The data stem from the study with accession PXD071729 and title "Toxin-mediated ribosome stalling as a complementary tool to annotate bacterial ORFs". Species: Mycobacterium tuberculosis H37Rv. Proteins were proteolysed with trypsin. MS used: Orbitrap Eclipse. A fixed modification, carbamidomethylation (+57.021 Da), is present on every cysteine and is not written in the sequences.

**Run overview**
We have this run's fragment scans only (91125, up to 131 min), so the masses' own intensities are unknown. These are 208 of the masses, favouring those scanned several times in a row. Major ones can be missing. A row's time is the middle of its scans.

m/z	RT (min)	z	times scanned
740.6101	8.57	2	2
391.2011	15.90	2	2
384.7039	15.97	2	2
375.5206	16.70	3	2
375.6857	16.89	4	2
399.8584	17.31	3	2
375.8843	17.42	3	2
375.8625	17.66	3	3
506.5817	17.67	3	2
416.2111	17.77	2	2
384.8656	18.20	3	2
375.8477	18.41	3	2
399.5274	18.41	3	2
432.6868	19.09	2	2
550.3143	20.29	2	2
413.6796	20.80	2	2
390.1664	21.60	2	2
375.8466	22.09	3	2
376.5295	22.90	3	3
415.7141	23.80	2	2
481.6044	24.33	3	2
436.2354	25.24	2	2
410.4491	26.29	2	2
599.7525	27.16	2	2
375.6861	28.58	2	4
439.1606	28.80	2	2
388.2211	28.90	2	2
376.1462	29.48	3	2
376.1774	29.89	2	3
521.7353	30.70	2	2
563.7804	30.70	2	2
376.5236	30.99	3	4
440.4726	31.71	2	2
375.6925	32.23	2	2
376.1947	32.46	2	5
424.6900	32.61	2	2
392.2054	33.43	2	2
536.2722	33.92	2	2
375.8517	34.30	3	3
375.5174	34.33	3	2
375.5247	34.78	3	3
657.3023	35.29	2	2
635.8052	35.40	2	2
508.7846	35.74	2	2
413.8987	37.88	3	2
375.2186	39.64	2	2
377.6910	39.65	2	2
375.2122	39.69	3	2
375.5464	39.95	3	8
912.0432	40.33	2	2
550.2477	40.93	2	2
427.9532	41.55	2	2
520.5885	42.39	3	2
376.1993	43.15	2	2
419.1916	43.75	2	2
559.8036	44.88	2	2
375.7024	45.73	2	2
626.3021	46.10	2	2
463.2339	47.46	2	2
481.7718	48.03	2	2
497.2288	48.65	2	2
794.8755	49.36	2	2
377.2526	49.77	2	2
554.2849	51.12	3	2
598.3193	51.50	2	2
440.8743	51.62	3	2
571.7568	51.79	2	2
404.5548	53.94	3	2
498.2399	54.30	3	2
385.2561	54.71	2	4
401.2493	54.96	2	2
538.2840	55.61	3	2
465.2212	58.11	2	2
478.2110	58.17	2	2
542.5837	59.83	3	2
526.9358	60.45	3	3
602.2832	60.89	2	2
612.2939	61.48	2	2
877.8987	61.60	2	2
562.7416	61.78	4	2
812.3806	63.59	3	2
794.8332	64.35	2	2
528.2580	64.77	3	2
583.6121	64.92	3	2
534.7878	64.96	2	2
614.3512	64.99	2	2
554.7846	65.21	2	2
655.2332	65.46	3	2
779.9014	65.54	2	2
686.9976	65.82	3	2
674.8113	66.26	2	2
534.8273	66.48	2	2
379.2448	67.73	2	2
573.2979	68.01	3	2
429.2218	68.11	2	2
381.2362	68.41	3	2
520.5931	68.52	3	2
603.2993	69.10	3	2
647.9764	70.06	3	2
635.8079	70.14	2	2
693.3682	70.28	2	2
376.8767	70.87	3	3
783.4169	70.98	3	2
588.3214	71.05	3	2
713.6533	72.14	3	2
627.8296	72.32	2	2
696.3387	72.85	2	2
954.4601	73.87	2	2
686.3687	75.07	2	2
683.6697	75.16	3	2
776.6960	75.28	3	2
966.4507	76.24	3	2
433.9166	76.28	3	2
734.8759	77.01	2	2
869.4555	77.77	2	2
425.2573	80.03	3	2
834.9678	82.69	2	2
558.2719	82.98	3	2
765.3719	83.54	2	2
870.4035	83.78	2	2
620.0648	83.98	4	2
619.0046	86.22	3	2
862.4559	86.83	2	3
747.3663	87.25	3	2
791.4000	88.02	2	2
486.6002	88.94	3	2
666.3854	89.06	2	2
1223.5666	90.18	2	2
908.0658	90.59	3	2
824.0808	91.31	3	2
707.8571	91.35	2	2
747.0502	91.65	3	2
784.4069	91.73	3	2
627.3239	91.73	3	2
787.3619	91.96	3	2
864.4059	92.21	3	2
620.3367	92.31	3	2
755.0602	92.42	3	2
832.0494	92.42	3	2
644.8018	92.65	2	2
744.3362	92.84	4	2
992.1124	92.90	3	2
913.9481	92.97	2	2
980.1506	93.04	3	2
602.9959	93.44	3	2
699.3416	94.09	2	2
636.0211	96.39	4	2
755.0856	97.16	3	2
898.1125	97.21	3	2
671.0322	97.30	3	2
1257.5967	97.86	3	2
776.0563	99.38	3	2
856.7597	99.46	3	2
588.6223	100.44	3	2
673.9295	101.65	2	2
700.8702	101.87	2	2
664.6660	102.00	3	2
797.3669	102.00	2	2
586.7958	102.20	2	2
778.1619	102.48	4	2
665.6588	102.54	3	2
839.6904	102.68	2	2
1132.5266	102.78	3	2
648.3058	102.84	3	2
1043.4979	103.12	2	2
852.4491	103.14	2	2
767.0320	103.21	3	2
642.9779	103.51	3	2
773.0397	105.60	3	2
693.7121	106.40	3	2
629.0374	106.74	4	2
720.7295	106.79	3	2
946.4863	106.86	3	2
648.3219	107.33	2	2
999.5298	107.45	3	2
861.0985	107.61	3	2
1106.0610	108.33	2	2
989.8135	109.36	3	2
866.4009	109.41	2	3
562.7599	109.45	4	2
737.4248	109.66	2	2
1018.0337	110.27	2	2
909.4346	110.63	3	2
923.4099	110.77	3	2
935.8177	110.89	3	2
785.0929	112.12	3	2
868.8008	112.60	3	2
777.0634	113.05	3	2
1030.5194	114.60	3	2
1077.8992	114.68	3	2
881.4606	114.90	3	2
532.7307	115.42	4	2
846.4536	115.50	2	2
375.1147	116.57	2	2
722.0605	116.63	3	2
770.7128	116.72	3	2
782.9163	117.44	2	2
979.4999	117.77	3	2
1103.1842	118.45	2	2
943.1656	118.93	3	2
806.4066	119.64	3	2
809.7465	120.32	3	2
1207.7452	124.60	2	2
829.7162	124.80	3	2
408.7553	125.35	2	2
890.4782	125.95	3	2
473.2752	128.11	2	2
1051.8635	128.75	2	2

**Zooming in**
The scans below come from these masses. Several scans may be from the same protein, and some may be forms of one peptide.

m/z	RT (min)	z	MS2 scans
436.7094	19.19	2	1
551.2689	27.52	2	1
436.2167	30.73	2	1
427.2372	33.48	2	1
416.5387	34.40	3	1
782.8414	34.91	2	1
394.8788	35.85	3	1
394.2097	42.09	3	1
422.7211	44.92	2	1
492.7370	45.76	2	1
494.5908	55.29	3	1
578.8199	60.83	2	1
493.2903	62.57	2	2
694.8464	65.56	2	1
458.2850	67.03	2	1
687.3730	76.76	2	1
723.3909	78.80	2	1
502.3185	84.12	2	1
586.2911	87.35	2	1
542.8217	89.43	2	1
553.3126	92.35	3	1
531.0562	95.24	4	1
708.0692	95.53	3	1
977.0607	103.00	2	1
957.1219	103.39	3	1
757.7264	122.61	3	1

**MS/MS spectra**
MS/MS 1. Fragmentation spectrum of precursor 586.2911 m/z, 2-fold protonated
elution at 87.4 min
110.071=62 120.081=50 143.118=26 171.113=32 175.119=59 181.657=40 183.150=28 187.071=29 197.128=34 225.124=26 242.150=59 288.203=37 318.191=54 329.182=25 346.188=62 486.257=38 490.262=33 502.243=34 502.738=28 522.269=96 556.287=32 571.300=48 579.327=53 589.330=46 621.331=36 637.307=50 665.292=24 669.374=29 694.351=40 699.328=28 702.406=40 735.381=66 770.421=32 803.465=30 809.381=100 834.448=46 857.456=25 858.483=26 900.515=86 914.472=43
Top candidate: ADAGSTLSFFR (confidence 0.99)
Ion assignments: 175.119 y1, 556.287 y4, 669.374 y5, 770.421 y6, 857.456 y7, 914.472 y8, 187.071 b2, 120.081 imm(F)

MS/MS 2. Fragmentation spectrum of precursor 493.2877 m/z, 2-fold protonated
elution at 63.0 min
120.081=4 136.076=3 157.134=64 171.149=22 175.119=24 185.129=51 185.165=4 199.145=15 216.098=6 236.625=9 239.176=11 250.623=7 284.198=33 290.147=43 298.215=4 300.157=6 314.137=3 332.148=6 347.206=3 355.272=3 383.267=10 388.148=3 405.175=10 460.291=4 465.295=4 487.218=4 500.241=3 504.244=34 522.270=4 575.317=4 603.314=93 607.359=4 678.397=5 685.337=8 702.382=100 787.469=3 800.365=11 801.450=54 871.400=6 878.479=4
Top candidate: ALVVVVDDR (confidence 0.99)
Ion assignments: 175.119 y1, 290.147 y2, 405.175 y3, 504.244 y4, 603.314 y5, 702.382 y6, 801.450 y7, 185.129 b2, 284.198 b3, 383.267 b4, 388.148 y3-17, 487.218 y4-17, 157.134 a2, 355.272 a4, 171.149 VV-28 internal, 199.145 VV internal, 298.215 VVV internal
Another precursor seems to contribute: HGHPAVAEAFLATR (3+, m/z 492.93): 332.148 b3, 347.206 y3, 460.291 y4, 500.241 b5, 607.359 y5, 678.397 y6, 878.479 y8

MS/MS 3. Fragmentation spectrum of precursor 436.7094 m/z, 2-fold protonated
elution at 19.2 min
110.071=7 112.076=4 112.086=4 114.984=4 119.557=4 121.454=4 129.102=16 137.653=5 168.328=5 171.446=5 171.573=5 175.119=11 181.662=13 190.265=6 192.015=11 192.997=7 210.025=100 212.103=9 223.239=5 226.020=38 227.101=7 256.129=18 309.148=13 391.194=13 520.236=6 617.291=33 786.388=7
Top candidate: unknown

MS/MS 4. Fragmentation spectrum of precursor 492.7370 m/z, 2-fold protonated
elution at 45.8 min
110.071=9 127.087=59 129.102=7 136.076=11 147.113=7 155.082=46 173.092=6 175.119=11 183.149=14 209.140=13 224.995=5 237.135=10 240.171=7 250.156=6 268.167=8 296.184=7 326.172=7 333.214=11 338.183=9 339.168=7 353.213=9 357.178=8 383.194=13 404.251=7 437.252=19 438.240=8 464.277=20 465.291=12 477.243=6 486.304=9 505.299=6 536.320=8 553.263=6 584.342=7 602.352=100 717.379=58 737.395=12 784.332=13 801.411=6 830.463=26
Top candidate: YGPIYDEK (confidence 0.60)
Ion assignments: 147.113 y1, 129.102 y1-18, 136.076 imm(Y)
Another precursor seems to contribute: GPIDPTASVK (2+, m/z 492.77): 155.082 b2, 268.167 b3, 333.214 y3, 383.194 b4, 404.251 y4, 505.299 y5, 602.352 y6, 717.379 y7, 830.463 y8

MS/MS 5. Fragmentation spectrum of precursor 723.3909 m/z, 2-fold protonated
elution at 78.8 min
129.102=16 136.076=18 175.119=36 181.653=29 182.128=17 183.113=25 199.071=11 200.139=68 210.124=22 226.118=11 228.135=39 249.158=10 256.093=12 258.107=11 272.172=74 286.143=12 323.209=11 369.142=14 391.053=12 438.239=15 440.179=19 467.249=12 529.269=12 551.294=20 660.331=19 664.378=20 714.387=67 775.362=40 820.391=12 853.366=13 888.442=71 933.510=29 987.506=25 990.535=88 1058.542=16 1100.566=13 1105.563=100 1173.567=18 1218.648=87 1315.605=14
Top candidate: QVIDGPTALNYVR (confidence 0.99)
Ion assignments: 175.119 y1, 551.294 y4, 664.378 y5, 933.510 y8, 990.535 y9, 1105.563 y10, 1218.648 y11, 228.135 b2, 210.124 b2-18, 323.209 b3-18, 438.239 b4-18, 200.139 a2, 714.387 precursor-18(2+), 660.331 PTALNY internal, 136.076 imm(Y)

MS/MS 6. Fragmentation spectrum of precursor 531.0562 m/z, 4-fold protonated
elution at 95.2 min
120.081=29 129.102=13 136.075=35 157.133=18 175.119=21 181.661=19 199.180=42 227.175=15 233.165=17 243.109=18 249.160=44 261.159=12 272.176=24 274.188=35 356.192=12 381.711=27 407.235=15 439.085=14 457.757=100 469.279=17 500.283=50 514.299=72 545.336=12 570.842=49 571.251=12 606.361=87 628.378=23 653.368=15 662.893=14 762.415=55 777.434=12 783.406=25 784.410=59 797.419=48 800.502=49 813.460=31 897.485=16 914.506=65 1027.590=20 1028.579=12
Top candidate: LINGAVNDLALITGQKPEVR (confidence 0.99)
Ion assignments: 175.119 y1, 274.188 y2, 500.283 y4, 628.378 y5, 813.460 y7, 407.235 y7(2+), 914.506 y8, 457.757 y8(2+), 1027.590 y9, 514.299 y9(2+), 570.842 y10(2+), 606.361 y11(2+), 777.434 y14(2+), 227.175 b2, 469.279 b5, 797.419 b8, 897.485 y8-17, 199.180 a2, 243.109 NGA internal, 356.192 INGA internal

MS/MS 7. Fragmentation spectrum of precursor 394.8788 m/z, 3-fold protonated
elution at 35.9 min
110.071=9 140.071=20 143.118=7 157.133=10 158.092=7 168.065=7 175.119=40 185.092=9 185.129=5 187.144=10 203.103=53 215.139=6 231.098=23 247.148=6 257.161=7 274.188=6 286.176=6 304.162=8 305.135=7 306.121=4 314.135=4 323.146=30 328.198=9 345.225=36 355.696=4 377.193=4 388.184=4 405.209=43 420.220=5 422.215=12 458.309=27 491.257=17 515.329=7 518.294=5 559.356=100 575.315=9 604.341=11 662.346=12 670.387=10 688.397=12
Top candidate: ANHVVSGITER (confidence 0.99)
Ion assignments: 175.119 y1, 304.162 y2, 405.209 y3, 518.294 y4, 575.315 y5, 662.346 y6, 323.146 b3, 422.215 b4, 388.184 y3-17, 305.135 b3-18, 306.121 b3-17, 158.092 a2, 286.176 VVS internal, 110.071 imm(H)
Another precursor seems to contribute: TETIAVR (2+, m/z 395.23): 231.098 b2, 274.188 y2, 345.225 y3, 458.309 y4, 559.356 y5, 688.397 y6

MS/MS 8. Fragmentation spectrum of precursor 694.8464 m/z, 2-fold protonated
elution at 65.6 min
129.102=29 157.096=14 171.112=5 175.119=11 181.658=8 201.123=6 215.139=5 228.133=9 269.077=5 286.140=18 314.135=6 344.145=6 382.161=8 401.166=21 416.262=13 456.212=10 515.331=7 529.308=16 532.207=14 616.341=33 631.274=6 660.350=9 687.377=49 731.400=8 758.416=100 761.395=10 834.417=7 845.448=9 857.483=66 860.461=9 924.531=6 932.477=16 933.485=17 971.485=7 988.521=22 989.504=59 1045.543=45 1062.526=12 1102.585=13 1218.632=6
Top candidate: DDIGMVAASPVASR (confidence 0.99)
Ion assignments: 175.119 y1, 529.308 y5, 616.341 y6, 687.377 y7, 758.416 y8, 857.483 y9, 988.521 y10, 1045.543 y11, 344.145 b3, 401.166 b4, 532.207 b5, 631.274 b6, 171.112 IG internal
Another precursor seems to contribute: GVELGSNSEVGALR (2+, m/z 694.36): 157.096 b2, 286.140 b3, 416.262 y4, 515.331 y5, 731.400 y7, 845.448 y8, 932.477 y9, 989.504 y10, 1102.585 y11

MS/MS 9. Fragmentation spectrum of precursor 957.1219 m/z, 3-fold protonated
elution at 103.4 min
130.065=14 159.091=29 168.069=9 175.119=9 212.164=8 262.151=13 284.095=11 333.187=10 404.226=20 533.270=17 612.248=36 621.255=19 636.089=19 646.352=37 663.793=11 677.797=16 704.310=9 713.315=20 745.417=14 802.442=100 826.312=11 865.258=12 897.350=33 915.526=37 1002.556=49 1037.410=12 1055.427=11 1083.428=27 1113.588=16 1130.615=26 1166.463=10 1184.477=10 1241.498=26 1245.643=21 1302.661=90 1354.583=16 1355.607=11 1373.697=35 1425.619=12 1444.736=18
Top candidate: VAHDQCDAWTGLAAAGDQSIGVLEAASR (confidence 0.99)
Ion assignments: 175.119 y1, 262.151 y2, 333.187 y3, 404.226 y4, 533.270 y5, 646.352 y6, 745.417 y7, 802.442 y8, 915.526 y9, 1002.556 y10, 1130.615 y11, 1245.643 y12, 1302.661 y13, 1373.697 y14, 1444.736 y15, 826.312 b7, 897.350 b8, 1083.428 b9, 1184.477 b10, 1241.498 b11, 621.255 b11(2+), 1354.583 b12, 677.797 b12(2+), 1425.619 b13, 713.315 b13(2+), 1113.588 y11-17, 1166.463 b10-18, 612.248 b11-18(2+), 704.310 b13-18(2+), 159.091 imm(W)

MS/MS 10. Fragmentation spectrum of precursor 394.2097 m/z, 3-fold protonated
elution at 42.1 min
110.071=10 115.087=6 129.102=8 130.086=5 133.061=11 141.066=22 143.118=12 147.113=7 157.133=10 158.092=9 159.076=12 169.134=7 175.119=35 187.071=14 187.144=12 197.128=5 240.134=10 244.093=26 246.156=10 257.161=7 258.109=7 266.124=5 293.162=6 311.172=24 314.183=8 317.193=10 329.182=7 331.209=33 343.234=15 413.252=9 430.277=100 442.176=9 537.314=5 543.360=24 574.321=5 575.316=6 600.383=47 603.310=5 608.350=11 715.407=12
Top candidate: QEMALAGHPVK (confidence 0.90)
Ion assignments: 147.113 y1, 343.234 y3, 537.314 y5, 608.350 y6, 258.109 b2, 129.102 y1-18, 130.086 y1-17, 442.176 b4-18, 110.071 imm(H)

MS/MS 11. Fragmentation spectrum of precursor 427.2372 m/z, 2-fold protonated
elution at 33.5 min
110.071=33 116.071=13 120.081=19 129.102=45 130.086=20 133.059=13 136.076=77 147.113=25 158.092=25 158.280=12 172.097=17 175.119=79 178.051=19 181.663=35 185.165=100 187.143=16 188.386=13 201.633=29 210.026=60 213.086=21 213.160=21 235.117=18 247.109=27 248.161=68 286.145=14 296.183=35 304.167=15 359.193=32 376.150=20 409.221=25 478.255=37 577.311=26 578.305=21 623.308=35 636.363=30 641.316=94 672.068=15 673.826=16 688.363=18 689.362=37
Top candidate: LVYTETK (confidence 0.95)
Ion assignments: 147.113 y1, 248.161 y2, 478.255 y4, 641.316 y5, 213.160 b2, 129.102 y1-18, 130.086 y1-17, 359.193 y3-18, 623.308 y5-18, 185.165 a2, 136.076 imm(Y)

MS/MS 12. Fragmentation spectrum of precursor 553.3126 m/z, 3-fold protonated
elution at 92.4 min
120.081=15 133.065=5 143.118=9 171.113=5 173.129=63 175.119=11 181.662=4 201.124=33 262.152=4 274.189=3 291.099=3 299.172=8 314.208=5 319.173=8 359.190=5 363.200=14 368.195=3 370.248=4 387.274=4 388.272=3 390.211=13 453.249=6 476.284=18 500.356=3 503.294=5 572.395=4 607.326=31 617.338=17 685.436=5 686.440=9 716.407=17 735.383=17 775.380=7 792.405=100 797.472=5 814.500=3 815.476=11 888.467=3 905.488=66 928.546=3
Top candidate: GLAGVSGSTLVVNLAGSR (confidence 0.99)
Ion assignments: 175.119 y1, 262.152 y2, 319.173 y3, 390.211 y4, 503.294 y5, 617.338 y6, 716.407 y7, 815.476 y8, 171.113 b2, 299.172 b4, 797.472 y8-18, 143.118 a2, 314.208 TLV internal

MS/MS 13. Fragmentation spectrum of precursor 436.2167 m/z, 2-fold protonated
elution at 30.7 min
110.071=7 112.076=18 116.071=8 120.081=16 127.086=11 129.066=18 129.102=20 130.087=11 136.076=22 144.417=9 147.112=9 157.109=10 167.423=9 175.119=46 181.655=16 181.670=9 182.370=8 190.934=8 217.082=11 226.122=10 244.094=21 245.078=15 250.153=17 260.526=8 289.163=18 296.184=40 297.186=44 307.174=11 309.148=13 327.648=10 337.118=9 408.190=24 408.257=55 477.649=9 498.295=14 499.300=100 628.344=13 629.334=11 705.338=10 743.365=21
Top candidate: GADEPLGGR (confidence 0.99)
Ion assignments: 175.119 y1, 289.163 y3, 499.300 y5, 250.153 y5(2+), 628.344 y6, 743.365 y7, 129.066 b2, 244.094 b3, 157.109 y1-18

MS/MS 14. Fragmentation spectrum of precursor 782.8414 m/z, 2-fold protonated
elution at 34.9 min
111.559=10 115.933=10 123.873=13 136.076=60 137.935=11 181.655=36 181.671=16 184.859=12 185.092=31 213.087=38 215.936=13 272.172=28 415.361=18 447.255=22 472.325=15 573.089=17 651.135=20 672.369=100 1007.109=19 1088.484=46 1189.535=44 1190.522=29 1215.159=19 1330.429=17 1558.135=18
Top candidate: DPYTGDEDPQTAQK (confidence 0.90)
Ion assignments: 447.255 y4, 672.369 y6, 1088.484 y10, 1189.535 y11, 213.087 b2, 185.092 a2, 136.076 imm(Y)

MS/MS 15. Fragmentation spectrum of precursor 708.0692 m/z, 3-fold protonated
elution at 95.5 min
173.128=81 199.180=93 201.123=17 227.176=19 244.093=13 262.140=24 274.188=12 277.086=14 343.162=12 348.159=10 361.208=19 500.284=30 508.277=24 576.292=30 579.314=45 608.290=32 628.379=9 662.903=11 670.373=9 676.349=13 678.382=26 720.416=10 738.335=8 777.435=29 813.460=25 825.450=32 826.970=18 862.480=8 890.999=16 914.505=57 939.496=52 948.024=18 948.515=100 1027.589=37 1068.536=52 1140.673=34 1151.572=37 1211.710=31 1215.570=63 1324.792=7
Against scan 6, this peptide measures about 0.99 Da heavier. Shared peaks include that scan's b2, y2, y4, y5, y7, y8, y9 and y14(2+).
Top candidate: LIN(deam)GAVNDLALITGQKPEVR (confidence 0.98)
Ion assignments: 274.188 y2, 500.284 y4, 628.379 y5, 813.460 y7, 914.505 y8, 1027.589 y9, 1140.673 y10, 1211.710 y11, 1324.792 y12, 662.903 y12(2+), 720.416 y13(2+), 777.435 y14(2+), 826.970 y15(2+), 862.480 y16(2+), 890.999 y17(2+), 948.515 y18(2+), 670.373 y19(3+), 227.176 b2, 199.180 a2, 244.093 N(deam)GA internal, 343.162 NDL internal

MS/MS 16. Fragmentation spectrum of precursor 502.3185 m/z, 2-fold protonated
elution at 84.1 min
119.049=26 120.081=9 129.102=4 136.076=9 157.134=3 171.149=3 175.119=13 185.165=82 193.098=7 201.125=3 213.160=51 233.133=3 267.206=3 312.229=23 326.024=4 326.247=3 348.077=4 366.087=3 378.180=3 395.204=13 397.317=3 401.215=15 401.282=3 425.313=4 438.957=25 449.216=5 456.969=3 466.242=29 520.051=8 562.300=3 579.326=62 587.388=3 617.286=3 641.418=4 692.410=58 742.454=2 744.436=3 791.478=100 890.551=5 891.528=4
Top candidate: LVVIIAGYR (confidence 0.99)
Ion assignments: 175.119 y1, 395.204 y3, 466.242 y4, 579.326 y5, 692.410 y6, 791.478 y7, 890.551 y8, 213.160 b2, 312.229 b3, 425.313 b4, 378.180 y3-17, 449.216 y4-17, 562.300 y5-17, 185.165 a2, 397.317 a4, 326.247 VII internal, 136.076 imm(Y)

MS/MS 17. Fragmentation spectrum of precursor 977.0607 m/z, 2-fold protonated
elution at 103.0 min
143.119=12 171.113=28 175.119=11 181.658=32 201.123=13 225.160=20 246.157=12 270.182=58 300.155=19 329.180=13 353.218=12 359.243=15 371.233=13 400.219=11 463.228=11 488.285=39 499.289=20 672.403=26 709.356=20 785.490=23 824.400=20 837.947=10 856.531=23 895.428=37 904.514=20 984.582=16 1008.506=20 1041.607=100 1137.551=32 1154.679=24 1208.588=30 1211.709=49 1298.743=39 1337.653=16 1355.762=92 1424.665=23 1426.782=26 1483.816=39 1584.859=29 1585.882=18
Top candidate: VAVVTGAGSGIGQALAIELAR (confidence 0.99)
Ion assignments: 175.119 y1, 246.157 y2, 359.243 y3, 488.285 y4, 672.403 y6, 785.490 y7, 856.531 y8, 984.582 y9, 1041.607 y10, 1154.679 y11, 1211.709 y12, 1298.743 y13, 1355.762 y14, 1426.782 y15, 1483.816 y16, 1584.859 y17, 171.113 b2, 270.182 b3, 143.119 a2, 201.123 VT internal, 329.180 VTGA internal
Another precursor seems to contribute: ADIVMSEAEIADFVNSSR (2+, m/z 977.47): 300.155 b3, 463.228 y4, 895.428 y8, 1008.506 y9, 1137.551 y10, 1208.588 y11, 1424.665 y13

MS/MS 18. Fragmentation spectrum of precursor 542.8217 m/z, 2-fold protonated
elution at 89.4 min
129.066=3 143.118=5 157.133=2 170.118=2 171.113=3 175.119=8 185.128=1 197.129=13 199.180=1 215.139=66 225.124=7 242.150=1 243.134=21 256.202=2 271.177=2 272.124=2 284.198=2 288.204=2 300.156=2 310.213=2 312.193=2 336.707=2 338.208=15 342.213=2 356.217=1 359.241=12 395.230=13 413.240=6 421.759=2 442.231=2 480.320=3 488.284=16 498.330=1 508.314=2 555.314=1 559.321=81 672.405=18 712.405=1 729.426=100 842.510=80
Top candidate: EILGIAEAIR (confidence 0.99)
Ion assignments: 175.119 y1, 288.204 y2, 359.241 y3, 488.284 y4, 559.321 y5, 672.405 y6, 336.707 y6(2+), 729.426 y7, 842.510 y8, 421.759 y8(2+), 243.134 b2, 356.217 b3, 413.240 b4, 271.177 y2-17, 342.213 y3-17, 712.405 y7-17, 225.124 b2-18, 338.208 b3-18, 395.230 b4-18, 508.314 b5-18, 215.139 a2, 143.118 LG-28 internal, 157.133 IA-28 internal, 171.113 LG internal, 185.128 IA internal, 242.150 GIA internal, 272.124 AEA internal, 284.198 ILG internal

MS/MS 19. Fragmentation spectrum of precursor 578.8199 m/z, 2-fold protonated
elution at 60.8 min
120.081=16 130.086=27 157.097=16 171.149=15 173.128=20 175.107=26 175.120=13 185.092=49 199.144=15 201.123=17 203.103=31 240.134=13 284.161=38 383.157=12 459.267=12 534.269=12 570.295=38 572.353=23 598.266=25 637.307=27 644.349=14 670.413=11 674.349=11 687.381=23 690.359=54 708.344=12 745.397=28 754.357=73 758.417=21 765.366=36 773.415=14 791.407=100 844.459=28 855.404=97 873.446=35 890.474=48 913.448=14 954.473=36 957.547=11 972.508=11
Top candidate: VNVAVVAEAER (confidence 0.85)
Ion assignments: 175.120 y1, 674.349 y6, 773.415 y7, 844.459 y8
Another precursor seems to contribute: VVIVTGAGGGIGR (2+, m/z 578.35): 199.144 b2, 459.267 y5, 644.349 y8, 745.397 y9, 957.547 y11

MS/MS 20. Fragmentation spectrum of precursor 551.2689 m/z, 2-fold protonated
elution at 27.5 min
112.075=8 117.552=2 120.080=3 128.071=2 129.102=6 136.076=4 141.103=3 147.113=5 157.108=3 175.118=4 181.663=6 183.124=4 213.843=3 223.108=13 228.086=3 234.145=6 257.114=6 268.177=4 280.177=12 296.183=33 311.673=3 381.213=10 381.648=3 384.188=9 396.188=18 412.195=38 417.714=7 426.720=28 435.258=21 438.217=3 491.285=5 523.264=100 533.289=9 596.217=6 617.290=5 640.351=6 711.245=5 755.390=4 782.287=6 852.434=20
Top candidate: none found

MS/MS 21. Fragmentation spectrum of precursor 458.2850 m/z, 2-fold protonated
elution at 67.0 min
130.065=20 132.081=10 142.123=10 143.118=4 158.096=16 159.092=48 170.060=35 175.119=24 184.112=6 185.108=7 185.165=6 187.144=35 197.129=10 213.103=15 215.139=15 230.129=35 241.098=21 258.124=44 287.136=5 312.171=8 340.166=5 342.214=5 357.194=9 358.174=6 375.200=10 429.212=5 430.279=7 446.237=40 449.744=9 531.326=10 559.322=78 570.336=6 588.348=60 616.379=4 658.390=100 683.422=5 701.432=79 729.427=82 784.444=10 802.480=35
Top candidate: ITLGTALAR (confidence 0.99)
Ion assignments: 175.119 y1, 430.279 y4, 531.326 y5, 588.348 y6, 701.432 y7, 802.480 y8, 215.139 b2, 342.214 y3-17, 570.336 y6-18, 683.422 y7-18, 197.129 b2-18, 187.144 a2
Another precursor seems to contribute: WAVLAAER (2+, m/z 458.26): 258.124 b2, 357.194 b3, 375.200 y3, 446.237 y4, 559.322 y5, 658.390 y6, 729.427 y7

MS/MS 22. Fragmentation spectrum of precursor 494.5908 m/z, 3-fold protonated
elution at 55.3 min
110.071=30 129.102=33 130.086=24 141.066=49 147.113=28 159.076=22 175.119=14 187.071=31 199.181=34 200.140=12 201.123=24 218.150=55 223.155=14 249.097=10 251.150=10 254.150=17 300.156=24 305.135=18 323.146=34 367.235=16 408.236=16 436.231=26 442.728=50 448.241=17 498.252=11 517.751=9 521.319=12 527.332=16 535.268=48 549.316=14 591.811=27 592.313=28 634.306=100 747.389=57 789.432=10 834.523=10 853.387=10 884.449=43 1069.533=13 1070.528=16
Top candidate: ADLIGQHIGETEAK (confidence 0.99)
Ion assignments: 147.113 y1, 218.150 y2, 448.241 y4, 634.306 y6, 747.389 y7, 884.449 y8, 442.728 y8(2+), 1069.533 y10, 535.268 y10(2+), 591.811 y11(2+), 187.071 b2, 300.156 b3, 129.102 y1-18, 130.086 y1-17, 200.140 y2-18, 201.123 y2-17, 159.076 a2, 223.155 HI-28 internal, 251.150 HI internal, 323.146 GQH internal, 436.231 IGQH internal, 110.071 imm(H), 592.313 y11(2+) isotope, 1070.528 y10 isotope

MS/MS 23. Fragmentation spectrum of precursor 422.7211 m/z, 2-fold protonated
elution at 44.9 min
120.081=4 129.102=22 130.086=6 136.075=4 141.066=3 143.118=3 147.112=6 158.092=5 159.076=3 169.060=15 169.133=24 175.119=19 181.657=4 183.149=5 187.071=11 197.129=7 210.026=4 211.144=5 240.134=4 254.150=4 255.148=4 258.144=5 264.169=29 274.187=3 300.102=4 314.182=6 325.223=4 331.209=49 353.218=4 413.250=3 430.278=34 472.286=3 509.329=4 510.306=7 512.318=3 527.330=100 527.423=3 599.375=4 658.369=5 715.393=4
Top candidate: EGMPVGVR (confidence 0.99)
Ion assignments: 175.119 y1, 274.187 y2, 331.209 y3, 430.278 y4, 527.330 y5, 264.169 y5(2+), 658.369 y6, 715.393 y7, 187.071 b2, 158.092 y1-17, 314.182 y3-17, 413.250 y4-17, 510.306 y5-17, 169.060 b2-18, 300.102 b3-18, 159.076 a2, 169.133 PV-28 internal, 197.129 PV internal, 254.150 PVG internal, 353.218 PVGV internal

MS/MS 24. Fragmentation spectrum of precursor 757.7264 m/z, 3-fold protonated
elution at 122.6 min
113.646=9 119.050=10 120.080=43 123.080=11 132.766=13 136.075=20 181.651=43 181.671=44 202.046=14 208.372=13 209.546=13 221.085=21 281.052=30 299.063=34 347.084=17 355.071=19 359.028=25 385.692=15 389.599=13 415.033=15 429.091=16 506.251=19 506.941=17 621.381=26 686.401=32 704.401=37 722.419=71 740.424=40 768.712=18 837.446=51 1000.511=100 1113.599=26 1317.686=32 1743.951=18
Top candidate: QVELADNALGFLYDTGLYLR (confidence 0.90)
Ion assignments: 621.381 y5, 722.419 y6, 837.446 y7, 1000.511 y8, 1113.599 y9, 1317.686 y11, 704.401 y6-18, 120.080 imm(F), 136.075 imm(Y)

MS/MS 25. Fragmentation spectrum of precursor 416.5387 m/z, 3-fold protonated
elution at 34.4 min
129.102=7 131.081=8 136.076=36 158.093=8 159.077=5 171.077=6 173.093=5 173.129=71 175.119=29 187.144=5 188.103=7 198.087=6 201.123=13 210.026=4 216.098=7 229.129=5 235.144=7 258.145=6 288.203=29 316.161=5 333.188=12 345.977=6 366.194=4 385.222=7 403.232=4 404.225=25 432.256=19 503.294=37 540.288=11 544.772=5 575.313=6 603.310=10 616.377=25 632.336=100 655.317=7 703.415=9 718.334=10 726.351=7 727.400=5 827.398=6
Top candidate: VYSATADHDIR (confidence 0.99)
Ion assignments: 175.119 y1, 288.203 y2, 403.232 y3, 540.288 y4, 655.317 y5, 726.351 y6, 827.398 y7, 158.093 y1-17, 385.222 y3-18, 235.144 a2, 136.076 imm(Y)

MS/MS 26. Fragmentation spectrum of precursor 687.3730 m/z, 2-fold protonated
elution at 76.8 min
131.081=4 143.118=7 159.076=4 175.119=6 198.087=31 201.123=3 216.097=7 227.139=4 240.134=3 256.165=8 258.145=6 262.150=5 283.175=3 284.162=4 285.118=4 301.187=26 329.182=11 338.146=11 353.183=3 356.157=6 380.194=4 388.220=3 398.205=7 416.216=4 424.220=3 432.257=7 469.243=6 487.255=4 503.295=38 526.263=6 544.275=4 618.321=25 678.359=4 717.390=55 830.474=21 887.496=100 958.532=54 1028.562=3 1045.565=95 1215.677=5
Top candidate: ASGLSAGIVDAGLSR (confidence 0.99)
Ion assignments: 175.119 y1, 262.150 y2, 432.257 y4, 503.295 y5, 618.321 y6, 717.390 y7, 830.474 y8, 887.496 y9, 958.532 y10, 1045.565 y11, 1215.677 y13, 159.076 b2, 216.097 b3, 329.182 b4, 416.216 b5, 487.255 b6, 544.275 b7, 198.087 b3-18, 398.205 b5-18, 469.243 b6-18, 526.263 b7-18, 131.081 a2, 301.187 a4, 388.220 a5, 678.359 precursor-18(2+), 201.123 LS internal, 240.134 SGL-18 internal, 258.145 SGL internal

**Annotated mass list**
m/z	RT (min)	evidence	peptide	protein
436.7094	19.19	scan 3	unknown	-
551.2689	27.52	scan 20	unknown	-
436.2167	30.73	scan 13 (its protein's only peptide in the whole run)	GADEPLGGR	iunH (rests on one peptide)
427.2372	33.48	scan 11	LVYTETK	Conserved protein (I6WZI4)
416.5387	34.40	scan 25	VYSATADHDIR	mku
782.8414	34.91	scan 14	DPYTGDEDPQTAQK	mycP5
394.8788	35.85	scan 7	ANHVVSGITER	eccA3
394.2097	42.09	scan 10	QEMALAGHPVK	Putative oxidoreductase SadH (O50460)
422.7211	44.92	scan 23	EGMPVGVR	rplE
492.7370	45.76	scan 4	YGPIYDEK (uncertain)	Conserved protein (I6WZI4), if the peptide is right
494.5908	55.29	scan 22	ADLIGQHIGETEAK	eccA3
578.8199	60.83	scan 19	VNVAVVAEAER	cysG
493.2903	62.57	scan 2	ALVVVVDDR	moaB2
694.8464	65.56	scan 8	DDIGMVAASPVASR	eccA3
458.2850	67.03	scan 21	ITLGTALAR	eccA3
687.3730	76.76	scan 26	ASGLSAGIVDAGLSR	moaB2
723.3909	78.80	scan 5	QVIDGPTALNYVR	Conserved protein (I6WZI4)
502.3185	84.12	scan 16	LVVIIAGYR	eccA3
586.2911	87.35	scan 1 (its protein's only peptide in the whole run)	ADAGSTLSFFR	aglA (rests on one peptide)
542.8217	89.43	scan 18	EILGIAEAIR	moaB2
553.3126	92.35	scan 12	GLAGVSGSTLVVNLAGSR	moaB2
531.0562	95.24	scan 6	LINGAVNDLALITGQKPEVR	rplE
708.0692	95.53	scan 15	LIN(deam)GAVNDLALITGQKPEVR	rplE
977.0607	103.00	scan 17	VAVVTGAGSGIGQALAIELAR	Putative oxidoreductase SadH (O50460)
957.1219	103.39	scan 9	VAHDQCDAWTGLAAAGDQSIGVLEAASR	eccA3
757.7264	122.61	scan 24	QVELADNALGFLYDTGLYLR	eccA3

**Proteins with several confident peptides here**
- Scans 2, 12, 18 and 26: 4 peptides of MoaB/Mog domain-containing protein (moaB2, O53897). These scans cover residues 28-36 and 113-155 of its 181 residues.
- Scans 5 and 11: 2 peptides of Conserved protein (Rv0822c, I6WZI4). These scans cover residues 311-317 and 386-398 of its 684 residues. Scan 4 may belong here too.
- Scans 6, 15 and 23: 2 peptides of Large ribosomal subunit protein uL5 (rplE, P9WH83). These scans cover residues 56-75 and 88-95 of its 187 residues.
- Scans 7, 8, 9, 16, 21, 22 and 24: 7 peptides of ESX-3 secretion system protein EccA3 (eccA3, P9WPI3). These scans cover residues 15-28, 74-101, 112-131, 160-170, 217-225, 419-432 and 481-489 of its 631 residues.
- Scans 10 and 17: 2 peptides of Putative oxidoreductase SadH (Rv1245c, O50460). These scans cover residues 8-28 and 171-181 of its 276 residues.